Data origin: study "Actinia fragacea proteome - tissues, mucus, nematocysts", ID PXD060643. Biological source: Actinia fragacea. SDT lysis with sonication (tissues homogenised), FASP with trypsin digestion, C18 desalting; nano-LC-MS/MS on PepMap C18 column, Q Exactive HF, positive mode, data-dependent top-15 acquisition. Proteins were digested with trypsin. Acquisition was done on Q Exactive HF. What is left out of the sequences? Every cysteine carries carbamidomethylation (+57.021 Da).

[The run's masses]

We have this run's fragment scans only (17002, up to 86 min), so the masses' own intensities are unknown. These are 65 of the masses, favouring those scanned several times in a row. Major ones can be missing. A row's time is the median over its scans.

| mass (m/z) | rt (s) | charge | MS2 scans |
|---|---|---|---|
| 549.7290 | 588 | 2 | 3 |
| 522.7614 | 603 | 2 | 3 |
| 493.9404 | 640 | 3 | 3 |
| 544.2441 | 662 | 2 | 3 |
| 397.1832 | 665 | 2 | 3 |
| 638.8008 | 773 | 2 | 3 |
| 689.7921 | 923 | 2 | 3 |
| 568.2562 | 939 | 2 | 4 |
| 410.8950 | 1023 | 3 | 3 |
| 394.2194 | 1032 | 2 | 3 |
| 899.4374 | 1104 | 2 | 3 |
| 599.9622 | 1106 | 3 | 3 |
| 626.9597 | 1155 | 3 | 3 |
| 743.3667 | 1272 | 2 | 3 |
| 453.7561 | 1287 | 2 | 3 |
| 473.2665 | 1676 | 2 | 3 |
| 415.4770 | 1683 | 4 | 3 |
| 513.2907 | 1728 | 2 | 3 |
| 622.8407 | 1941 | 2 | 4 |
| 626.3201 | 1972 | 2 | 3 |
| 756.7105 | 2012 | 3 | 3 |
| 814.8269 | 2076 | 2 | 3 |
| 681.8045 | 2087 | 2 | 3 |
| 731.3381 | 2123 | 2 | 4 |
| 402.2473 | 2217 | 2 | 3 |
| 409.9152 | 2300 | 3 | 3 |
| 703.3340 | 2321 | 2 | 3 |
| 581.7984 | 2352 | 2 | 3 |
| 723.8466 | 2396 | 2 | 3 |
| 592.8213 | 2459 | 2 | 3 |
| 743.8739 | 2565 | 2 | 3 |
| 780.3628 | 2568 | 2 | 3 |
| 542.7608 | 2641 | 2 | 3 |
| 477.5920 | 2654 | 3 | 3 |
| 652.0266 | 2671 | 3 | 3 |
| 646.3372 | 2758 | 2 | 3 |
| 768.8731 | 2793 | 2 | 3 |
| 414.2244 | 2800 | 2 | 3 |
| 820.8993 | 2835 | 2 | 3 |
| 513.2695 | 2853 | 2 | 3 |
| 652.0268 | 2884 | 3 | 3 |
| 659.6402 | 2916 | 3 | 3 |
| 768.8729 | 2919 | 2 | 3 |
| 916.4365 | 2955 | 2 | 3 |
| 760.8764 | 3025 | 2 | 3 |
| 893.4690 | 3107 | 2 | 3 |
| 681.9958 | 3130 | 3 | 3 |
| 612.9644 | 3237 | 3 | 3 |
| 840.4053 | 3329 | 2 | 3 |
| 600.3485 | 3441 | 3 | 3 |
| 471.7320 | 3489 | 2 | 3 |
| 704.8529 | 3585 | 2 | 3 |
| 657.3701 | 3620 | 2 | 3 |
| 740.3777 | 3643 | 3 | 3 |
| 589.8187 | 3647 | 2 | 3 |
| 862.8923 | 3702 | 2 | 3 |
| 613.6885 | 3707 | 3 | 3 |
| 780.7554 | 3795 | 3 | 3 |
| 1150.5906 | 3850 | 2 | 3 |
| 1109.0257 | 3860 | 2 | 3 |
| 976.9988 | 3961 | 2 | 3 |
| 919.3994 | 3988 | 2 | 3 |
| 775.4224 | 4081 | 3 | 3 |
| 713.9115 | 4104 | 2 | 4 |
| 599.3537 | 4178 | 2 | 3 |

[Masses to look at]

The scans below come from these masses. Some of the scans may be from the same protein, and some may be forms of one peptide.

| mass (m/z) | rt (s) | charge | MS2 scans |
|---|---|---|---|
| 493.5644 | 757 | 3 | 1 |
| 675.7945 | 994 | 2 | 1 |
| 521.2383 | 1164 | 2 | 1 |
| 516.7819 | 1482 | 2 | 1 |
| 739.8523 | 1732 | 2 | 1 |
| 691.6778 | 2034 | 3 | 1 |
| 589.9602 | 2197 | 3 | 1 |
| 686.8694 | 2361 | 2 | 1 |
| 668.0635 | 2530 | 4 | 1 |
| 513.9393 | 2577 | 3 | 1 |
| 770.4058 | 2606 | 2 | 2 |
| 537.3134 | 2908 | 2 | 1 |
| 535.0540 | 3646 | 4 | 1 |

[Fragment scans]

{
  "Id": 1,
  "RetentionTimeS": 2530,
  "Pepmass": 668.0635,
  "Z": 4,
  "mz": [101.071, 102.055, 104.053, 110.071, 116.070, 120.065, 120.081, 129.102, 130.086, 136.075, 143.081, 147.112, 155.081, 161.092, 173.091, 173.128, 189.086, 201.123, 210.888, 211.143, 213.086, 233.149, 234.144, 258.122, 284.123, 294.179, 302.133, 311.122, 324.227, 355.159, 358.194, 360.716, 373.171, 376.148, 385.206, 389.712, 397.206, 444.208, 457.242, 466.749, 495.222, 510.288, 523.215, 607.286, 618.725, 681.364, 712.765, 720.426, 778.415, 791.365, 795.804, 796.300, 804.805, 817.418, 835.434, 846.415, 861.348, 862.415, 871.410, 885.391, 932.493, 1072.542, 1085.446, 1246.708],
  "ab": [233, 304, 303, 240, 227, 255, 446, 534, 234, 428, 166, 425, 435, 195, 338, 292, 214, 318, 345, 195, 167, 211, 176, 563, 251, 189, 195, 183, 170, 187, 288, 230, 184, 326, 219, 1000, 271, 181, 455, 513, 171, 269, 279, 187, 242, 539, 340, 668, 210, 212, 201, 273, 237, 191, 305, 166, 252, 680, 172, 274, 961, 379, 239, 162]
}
Possible peptides:
- STAQDNHSDESHDPSLVEPLLYSK - very likely
Matched peaks:
147.112  y1
234.144  y2
397.206  y3
510.288  y4
720.426  y6
360.716  y6++
189.086  b2
712.765  b13++
804.805  b15++
861.348  b16++
129.102  y1-H2O
130.086  y1-NH3
795.804  b15-H2O++
796.300  b15-NH3++
161.092  a2
324.227  PLL internal
101.071  imm(Q)
102.055  imm(E)
110.071  imm(H)
136.075  imm(Y)

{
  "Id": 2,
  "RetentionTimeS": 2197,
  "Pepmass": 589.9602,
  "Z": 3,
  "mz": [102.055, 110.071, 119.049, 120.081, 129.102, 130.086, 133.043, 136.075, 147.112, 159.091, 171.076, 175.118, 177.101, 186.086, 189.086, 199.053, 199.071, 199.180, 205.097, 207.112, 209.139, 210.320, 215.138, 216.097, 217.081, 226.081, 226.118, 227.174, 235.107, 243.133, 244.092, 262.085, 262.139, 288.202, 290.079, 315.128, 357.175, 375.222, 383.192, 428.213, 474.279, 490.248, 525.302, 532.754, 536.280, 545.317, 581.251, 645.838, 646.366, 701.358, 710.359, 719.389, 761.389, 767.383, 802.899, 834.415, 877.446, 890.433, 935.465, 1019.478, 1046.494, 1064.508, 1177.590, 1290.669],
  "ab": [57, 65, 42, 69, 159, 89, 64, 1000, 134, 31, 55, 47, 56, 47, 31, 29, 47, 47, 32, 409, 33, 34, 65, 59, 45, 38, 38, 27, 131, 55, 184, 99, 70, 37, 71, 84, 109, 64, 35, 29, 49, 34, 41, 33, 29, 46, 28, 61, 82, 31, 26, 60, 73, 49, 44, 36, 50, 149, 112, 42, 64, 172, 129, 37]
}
Possible peptides:
- YANELLETDKTDLDK - near certain
Matched peaks:
147.112  y1
262.139  y2
375.222  y3
490.248  y4
719.389  y6
834.415  y7
935.465  y8
1064.508  y9
532.754  y9++
1290.669  y11
645.838  y11++
710.359  y12++
767.383  y13++
802.899  y14++
235.107  b2
129.102  y1-H2O
130.086  y1-NH3
1046.494  y9-H2O
701.358  y12-H2O++
207.112  a2
186.086  AN internal
189.086  TD-CO internal
199.071  TD-H2O internal
199.180  LL-CO internal
215.138  EL-CO internal
216.097  NE-CO internal
217.081  TD internal
226.081  NE-H2O internal
227.174  LL internal
243.133  EL internal
244.092  NE internal
315.128  ANE internal
357.175  NEL internal
428.213  ANEL internal
102.055  imm(E)
136.075  imm(Y)

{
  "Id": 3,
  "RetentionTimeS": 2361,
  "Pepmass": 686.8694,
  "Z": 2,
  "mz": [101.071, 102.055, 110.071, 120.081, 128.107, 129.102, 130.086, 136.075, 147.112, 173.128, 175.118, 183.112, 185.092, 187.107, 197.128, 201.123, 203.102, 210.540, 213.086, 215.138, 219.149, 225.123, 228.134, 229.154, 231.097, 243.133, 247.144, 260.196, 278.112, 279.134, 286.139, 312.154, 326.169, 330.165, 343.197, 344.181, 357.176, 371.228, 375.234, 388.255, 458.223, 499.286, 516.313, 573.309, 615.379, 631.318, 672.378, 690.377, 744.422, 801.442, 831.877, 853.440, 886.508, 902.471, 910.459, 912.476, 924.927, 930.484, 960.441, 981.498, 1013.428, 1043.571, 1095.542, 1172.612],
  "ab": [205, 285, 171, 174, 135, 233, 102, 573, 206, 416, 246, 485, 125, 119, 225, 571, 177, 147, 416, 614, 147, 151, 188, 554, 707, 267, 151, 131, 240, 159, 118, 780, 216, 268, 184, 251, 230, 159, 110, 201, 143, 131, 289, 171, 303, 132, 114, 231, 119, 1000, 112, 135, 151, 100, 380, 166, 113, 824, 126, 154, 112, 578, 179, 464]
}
Possible peptides:
- VTELEGEVQQLK - near certain
Matched peaks:
147.112  y1
260.196  y2
388.255  y3
516.313  y4
615.379  y5
744.422  y6
801.442  y7
930.484  y8
1043.571  y9
1172.612  y10
201.123  b2
330.165  b3
129.102  y1-H2O
130.086  y1-NH3
371.228  y3-NH3
499.286  y4-NH3
912.476  y8-H2O
183.112  b2-H2O
312.154  b3-H2O
173.128  a2
203.102  TE-CO internal
213.086  TE-H2O internal
215.138  EL-CO internal
225.123  EL-H2O internal
228.134  VQ internal
231.097  TE internal
243.133  EL internal
286.139  GEV internal
326.169  TEL-H2O internal
344.181  TEL internal
357.176  EVQ internal
101.071  imm(Q)
102.055  imm(E)

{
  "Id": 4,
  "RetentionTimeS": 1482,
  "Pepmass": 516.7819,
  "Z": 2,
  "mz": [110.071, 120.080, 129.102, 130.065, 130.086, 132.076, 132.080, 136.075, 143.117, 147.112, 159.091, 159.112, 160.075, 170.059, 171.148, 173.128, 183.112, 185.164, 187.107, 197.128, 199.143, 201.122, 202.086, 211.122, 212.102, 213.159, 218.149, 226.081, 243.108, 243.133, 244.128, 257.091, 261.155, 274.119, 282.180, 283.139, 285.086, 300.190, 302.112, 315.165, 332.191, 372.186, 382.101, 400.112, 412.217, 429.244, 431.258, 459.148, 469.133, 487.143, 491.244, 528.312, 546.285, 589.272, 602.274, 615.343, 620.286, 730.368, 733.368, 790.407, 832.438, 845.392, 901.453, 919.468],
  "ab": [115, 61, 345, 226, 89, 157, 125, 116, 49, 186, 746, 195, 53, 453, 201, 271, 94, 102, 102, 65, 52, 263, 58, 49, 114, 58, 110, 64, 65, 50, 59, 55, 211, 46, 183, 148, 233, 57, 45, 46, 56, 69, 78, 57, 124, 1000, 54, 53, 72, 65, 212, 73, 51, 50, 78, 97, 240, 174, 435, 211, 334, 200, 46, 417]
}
Possible peptides:
- ISVLETENK - near certain
Matched peaks:
147.112  y1
261.155  y2
491.244  y4
620.286  y5
733.368  y6
832.438  y7
919.468  y8
201.122  b2
300.190  b3
129.102  y1-H2O
130.086  y1-NH3
244.128  y2-NH3
372.186  y3-H2O
602.274  y5-H2O
901.453  y8-H2O
183.112  b2-H2O
282.180  b3-H2O
173.128  a2

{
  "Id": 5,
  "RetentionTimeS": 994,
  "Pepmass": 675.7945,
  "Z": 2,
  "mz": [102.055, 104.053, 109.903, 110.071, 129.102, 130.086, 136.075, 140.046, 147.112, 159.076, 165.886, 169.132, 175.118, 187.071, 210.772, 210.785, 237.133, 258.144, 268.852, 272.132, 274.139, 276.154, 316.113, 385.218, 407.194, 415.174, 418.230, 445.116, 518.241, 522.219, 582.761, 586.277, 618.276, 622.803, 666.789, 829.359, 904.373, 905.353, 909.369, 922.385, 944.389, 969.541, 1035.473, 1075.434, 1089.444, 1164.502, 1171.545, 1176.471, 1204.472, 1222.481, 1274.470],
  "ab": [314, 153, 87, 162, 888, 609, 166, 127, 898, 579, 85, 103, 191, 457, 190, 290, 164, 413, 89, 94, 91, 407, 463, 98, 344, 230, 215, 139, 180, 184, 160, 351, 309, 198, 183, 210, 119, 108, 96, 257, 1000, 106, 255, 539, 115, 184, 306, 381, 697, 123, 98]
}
Possible peptides:
- DAEIERDDMEK - near certain
Matched peaks:
147.112  y1
276.154  y2
407.194  y3
522.219  y4
922.385  y7
1035.473  y8
518.241  y8++
1164.502  y9
582.761  y9++
618.276  y10++
187.071  b2
316.113  b3
829.359  b7
944.389  b8
1075.434  b9
1204.472  b10
129.102  y1-H2O
130.086  y1-NH3
258.144  y2-H2O
904.373  y7-H2O
905.353  y7-NH3
159.076  a2
1176.471  a10
666.789  prec-H2O++
272.132  RD internal
102.055  imm(E)
104.053  imm(M)

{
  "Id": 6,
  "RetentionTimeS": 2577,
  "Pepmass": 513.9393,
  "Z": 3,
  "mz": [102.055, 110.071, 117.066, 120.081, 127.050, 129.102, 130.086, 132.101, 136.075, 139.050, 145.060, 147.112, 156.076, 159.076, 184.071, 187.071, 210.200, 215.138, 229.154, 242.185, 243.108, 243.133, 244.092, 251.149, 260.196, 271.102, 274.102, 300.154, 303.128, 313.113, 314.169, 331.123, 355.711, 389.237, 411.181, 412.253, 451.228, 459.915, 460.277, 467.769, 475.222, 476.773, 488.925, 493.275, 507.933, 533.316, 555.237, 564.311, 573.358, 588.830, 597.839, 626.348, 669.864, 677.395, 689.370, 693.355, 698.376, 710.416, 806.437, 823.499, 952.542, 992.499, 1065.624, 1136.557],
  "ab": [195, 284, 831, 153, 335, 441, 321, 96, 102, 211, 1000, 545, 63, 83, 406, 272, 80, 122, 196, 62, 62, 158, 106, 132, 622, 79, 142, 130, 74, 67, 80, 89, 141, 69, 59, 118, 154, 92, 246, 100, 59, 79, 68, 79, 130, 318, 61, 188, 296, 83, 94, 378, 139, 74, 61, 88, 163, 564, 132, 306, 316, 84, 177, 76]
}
Possible peptides:
- GSGSGELEIHLAEIK - near certain
Matched peaks:
147.112  y1
260.196  y2
389.237  y3
460.277  y4
573.358  y5
710.416  y6
355.711  y6++
823.499  y7
412.253  y7++
952.542  y8
476.773  y8++
1065.624  y9
533.316  y9++
597.839  y10++
626.348  y11++
669.864  y12++
698.376  y13++
145.060  b2
129.102  y1-H2O
130.086  y1-NH3
242.185  y2-H2O
467.769  y8-H2O++
588.830  y10-H2O++
689.370  y13-H2O++
127.050  b2-H2O
184.071  b3-H2O
271.102  b4-H2O
475.222  b10-H2O++
117.066  a2
507.933  prec-H2O+++
159.076  GE-CO internal
187.071  GE internal
215.138  EL-CO internal
243.133  EL internal
251.149  IH internal
274.102  SGE internal
300.154  GEL internal
314.169  LAE internal
331.123  GSGE internal
451.228  HLAE internal
493.275  LEIH internal
102.055  imm(E)
110.071  imm(H)

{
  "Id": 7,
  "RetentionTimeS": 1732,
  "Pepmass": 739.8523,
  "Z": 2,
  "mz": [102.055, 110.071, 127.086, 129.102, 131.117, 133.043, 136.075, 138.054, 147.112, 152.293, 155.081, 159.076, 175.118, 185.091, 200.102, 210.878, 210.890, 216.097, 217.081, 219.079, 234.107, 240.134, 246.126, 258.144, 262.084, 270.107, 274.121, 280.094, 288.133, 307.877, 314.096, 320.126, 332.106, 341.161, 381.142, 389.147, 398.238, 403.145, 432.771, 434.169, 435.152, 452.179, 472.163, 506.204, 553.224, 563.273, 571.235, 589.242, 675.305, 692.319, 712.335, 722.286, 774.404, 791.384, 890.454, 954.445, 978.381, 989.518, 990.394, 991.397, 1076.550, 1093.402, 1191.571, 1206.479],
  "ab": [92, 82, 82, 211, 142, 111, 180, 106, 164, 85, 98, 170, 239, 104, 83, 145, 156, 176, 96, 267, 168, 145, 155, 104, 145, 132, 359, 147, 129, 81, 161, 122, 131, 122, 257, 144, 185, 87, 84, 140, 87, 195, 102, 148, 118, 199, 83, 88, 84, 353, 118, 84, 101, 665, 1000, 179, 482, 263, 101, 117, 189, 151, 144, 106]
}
Possible peptides:
- ASEDSVVVESSVDR - near certain
Matched peaks:
175.118  y1
563.273  y5
692.319  y6
791.384  y7
890.454  y8
989.518  y9
1076.550  y10
1191.571  y11
159.076  b2
403.145  b4
589.242  b6
270.107  b3-H2O
472.163  b5-H2O
571.235  b6-H2O
314.096  SED-H2O internal
332.106  SED internal
102.055  imm(E)

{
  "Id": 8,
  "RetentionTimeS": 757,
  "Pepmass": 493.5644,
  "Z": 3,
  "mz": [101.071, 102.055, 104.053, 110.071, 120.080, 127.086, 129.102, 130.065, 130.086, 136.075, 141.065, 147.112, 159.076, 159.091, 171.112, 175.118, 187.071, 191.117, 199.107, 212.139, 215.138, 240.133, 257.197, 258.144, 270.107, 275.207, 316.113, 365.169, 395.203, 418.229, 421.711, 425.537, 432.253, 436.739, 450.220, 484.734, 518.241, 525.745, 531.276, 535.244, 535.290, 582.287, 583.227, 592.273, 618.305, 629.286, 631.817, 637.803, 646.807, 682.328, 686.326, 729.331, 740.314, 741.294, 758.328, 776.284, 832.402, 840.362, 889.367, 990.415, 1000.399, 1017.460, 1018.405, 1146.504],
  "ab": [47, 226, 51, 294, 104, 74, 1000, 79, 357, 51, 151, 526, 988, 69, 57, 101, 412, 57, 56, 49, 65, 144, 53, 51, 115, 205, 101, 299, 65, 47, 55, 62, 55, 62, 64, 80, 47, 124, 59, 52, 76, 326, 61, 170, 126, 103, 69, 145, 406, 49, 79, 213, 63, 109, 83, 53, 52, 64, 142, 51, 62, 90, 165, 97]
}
Relative to scan 5, this peptide measures about 128.10 Da heavier. Shared peaks include scan 5's b2, b3 and y1. Shifted by that mass, divided by the ion's charge: that scan's y3 to 535.290 (y4 here), y8++ to 582.287 (y9++ here), y9++ to 646.807 (y10++ here), y10++ to 682.328 (y11++ here).
Possible peptides:
- DAEIERDDMEKK - near certain
Matched peaks:
147.112  y1
275.207  y2
535.290  y4
525.745  y8++
582.287  y9++
646.807  y10++
682.328  y11++
187.071  b2
316.113  b3
129.102  y1-H2O
130.086  y1-NH3
257.197  y2-H2O
637.803  y10-H2O++
159.076  a2
240.133  EK-H2O internal
258.144  EK internal
102.055  imm(E)
104.053  imm(M)

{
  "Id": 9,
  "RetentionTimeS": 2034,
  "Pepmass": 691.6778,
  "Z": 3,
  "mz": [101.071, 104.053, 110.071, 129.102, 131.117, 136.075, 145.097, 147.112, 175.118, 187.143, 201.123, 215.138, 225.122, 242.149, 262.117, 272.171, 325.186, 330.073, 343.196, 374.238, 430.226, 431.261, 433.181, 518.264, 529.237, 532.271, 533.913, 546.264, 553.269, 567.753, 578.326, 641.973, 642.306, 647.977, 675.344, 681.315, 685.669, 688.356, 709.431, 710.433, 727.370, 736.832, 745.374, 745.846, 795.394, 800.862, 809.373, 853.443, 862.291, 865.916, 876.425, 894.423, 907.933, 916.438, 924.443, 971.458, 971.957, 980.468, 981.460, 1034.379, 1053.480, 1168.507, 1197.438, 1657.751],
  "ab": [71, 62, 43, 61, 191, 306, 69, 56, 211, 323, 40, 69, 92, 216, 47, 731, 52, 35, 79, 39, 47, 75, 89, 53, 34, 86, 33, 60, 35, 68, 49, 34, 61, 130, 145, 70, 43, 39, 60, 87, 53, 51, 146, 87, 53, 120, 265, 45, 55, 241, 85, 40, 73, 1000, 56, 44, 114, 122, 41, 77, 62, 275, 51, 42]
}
Possible peptides:
- IQTLQQQVSERDDEIDR - near certain
Matched peaks:
175.118  y1
532.271  y4
567.753  y9++
681.315  y11++
809.373  y13++
865.916  y14++
916.438  y15++
980.468  y16++
242.149  b2
343.196  b3
736.832  y12-NH3++
800.862  y13-NH3++
907.933  y15-NH3++
971.458  y16-H2O++
971.957  y16-NH3++
225.122  b2-NH3
325.186  b3-H2O
685.669  prec-H2O+++
101.071  imm(Q)
Looks chimeric with: TIDEEELQYSR [z=2] - b2 215.138, y4 553.269, y6 795.394, y7 924.443, y8 1053.480, y9 1168.507

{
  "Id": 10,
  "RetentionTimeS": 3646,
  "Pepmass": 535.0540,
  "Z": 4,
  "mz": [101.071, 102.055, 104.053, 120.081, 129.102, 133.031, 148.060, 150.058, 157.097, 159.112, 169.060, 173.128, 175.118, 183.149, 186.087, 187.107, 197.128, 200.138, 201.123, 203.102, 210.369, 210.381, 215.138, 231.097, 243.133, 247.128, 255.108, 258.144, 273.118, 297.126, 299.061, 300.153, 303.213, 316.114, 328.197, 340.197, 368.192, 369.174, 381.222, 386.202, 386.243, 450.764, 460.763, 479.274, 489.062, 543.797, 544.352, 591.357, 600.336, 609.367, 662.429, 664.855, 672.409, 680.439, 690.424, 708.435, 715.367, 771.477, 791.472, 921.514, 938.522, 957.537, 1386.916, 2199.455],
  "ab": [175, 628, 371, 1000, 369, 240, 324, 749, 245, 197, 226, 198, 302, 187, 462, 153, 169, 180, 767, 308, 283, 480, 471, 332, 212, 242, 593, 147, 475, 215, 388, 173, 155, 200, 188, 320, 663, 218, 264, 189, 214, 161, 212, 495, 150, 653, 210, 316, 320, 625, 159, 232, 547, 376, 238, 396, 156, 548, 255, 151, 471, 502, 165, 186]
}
Possible peptides: none found

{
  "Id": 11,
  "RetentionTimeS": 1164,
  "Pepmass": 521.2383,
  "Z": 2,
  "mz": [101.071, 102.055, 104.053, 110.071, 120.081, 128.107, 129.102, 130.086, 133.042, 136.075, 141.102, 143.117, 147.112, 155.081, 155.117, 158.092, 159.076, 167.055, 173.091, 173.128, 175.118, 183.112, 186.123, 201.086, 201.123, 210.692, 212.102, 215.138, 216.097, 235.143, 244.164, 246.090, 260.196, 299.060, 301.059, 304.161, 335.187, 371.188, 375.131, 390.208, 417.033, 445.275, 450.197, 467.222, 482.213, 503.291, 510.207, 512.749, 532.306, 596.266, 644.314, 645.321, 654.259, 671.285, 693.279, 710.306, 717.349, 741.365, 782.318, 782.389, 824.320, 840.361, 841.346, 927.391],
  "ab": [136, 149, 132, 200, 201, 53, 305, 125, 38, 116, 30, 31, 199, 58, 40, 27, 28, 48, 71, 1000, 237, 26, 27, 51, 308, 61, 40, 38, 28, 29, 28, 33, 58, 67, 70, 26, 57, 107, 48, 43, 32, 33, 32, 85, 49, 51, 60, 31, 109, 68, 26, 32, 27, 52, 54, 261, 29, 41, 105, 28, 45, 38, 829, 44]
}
Possible peptides:
- TVMNEYER - near certain
Matched peaks:
175.118  y1
304.161  y2
467.222  y3
596.266  y4
710.306  y5
841.346  y6
201.123  b2
158.092  y1-NH3
450.197  y3-NH3
693.279  y5-NH3
824.320  y6-NH3
183.112  b2-H2O
173.128  a2
246.090  MN internal
375.131  MNE internal
102.055  imm(E)
104.053  imm(M)
136.075  imm(Y)

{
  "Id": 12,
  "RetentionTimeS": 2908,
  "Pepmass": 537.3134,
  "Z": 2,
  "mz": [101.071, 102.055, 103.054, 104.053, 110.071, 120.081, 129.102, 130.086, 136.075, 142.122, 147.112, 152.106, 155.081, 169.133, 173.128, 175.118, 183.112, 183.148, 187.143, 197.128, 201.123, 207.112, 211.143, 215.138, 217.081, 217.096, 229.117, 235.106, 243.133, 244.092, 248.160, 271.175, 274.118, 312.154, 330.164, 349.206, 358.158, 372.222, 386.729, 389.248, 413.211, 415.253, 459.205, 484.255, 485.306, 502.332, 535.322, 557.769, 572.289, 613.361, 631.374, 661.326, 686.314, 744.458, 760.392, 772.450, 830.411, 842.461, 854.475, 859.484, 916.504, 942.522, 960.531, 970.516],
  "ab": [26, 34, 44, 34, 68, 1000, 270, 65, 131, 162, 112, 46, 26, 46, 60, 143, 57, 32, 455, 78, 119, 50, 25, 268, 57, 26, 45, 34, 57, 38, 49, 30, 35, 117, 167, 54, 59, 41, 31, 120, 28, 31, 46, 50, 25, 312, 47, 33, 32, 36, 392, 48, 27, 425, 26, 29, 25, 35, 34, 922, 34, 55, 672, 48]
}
Possible peptides:
- ITDLEITLR - near certain
Matched peaks:
175.118  y1
389.248  y3
502.332  y4
631.374  y5
744.458  y6
859.484  y7
960.531  y8
215.138  b2
330.164  b3
572.289  b5
271.175  y2-NH3
372.222  y3-NH3
485.306  y4-NH3
613.361  y5-H2O
842.461  y7-NH3
942.522  y8-H2O
197.128  b2-H2O
312.154  b3-H2O
187.143  a2
201.123  DL-CO internal
217.081  TD internal
229.117  DL internal
243.133  LE internal
358.158  DLE internal
459.205  TDLE internal
102.055  imm(E)

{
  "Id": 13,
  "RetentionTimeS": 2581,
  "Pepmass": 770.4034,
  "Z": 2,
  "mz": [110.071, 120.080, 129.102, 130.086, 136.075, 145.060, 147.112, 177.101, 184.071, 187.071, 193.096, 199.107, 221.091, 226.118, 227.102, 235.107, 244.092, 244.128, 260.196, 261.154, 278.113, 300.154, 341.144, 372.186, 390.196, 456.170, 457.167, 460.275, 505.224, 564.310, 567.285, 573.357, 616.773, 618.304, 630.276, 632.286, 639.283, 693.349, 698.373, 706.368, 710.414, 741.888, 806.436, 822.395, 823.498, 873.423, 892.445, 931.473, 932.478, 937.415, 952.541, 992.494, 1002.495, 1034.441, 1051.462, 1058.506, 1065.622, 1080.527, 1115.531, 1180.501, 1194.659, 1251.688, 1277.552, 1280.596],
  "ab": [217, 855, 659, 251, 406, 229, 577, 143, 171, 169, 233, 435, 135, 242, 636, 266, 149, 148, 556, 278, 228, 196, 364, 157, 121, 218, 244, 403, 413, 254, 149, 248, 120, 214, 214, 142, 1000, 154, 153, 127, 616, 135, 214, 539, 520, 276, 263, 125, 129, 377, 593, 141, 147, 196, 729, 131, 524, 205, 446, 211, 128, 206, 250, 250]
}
The same neutral mass as scan 6, at another charge and at about the same time. Recurring here: that scan's y2, y4, y5, y6, y7, y8, y9 and y13++.
Possible peptides:
- GSGSGELEIHLAEIK - near certain
Matched peaks:
147.112  y1
260.196  y2
460.275  y4
573.357  y5
710.414  y6
823.498  y7
952.541  y8
1065.622  y9
1194.659  y10
1251.688  y11
698.373  y13++
741.888  y14++
145.060  b2
1080.527  b11
1280.596  b13
129.102  y1-H2O
130.086  y1-NH3
184.071  b3-H2O
457.167  b6-H2O
567.285  b12-H2O++
300.154  GEL internal
110.071  imm(H)

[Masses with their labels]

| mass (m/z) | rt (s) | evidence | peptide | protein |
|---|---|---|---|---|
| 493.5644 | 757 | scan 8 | DAEIERDDMEKK | GRIP and coiled-coil domain-containing protein 2-like (A0A6P8IJG5) |
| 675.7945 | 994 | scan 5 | DAEIERDDMEK | GRIP and coiled-coil domain-containing protein 2-like (A0A6P8IJG5) |
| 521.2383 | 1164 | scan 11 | TVMNEYER | Transforming acidic coiled-coil-containing protein 3-like (A0A6P8HD01) |
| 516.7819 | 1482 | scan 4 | ISVLETENK | GRIP and coiled-coil domain-containing protein 2-like (A0A6P8IJG5) |
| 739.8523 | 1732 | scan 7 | ASEDSVVVESSVDR | GRIP and coiled-coil domain-containing protein 2-like (A0A6P8IJG5) |
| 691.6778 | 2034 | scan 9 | IQTLQQQVSERDDEIDR | GRIP and coiled-coil domain-containing protein 2-like (A0A6P8IJG5) |
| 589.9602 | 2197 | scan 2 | YANELLETDKTDLDK | GRIP and coiled-coil domain-containing protein 2-like (A0A6P8IJG5) |
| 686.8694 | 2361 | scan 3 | VTELEGEVQQLK | GRIP and coiled-coil domain-containing protein 2-like (A0A6P8IJG5) |
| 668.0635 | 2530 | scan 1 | STAQDNHSDESHDPSLVEPLLYSK | Transforming acidic coiled-coil-containing protein 3-like (A0A6P8HD01) |
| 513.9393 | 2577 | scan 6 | GSGSGELEIHLAEIK | GRIP and coiled-coil domain-containing protein 2-like (A0A6P8IJG5) |
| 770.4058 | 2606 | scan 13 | GSGSGELEIHLAEIK | GRIP and coiled-coil domain-containing protein 2-like (A0A6P8IJG5) |
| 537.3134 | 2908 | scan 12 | ITDLEITLR | GRIP and coiled-coil domain-containing protein 2-like (A0A6P8IJG5) |
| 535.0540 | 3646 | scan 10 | unlabelled | - |

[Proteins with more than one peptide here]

- Scans 1 and 11: 2 peptides of Transforming acidic coiled-coil-containing protein 3-like (LOC116291270, A0A6P8HD01, Actinia tenebrosa). These scans cover residues 622-645 and 700-707 of its 865 residues.
- Scans 2, 3, 4, 5, 6, 7, 8, 9, 12 and 13: 9 peptides of GRIP and coiled-coil domain-containing protein 2-like (LOC116301995, A0A6P8IJG5, Actinia tenebrosa). These scans cover residues 2135-2149, 2297-2305, 2353-2364, 2405-2413, 2421-2432, 2501-2517, 2529-2543 and 2716-2729 of its 2836 residues.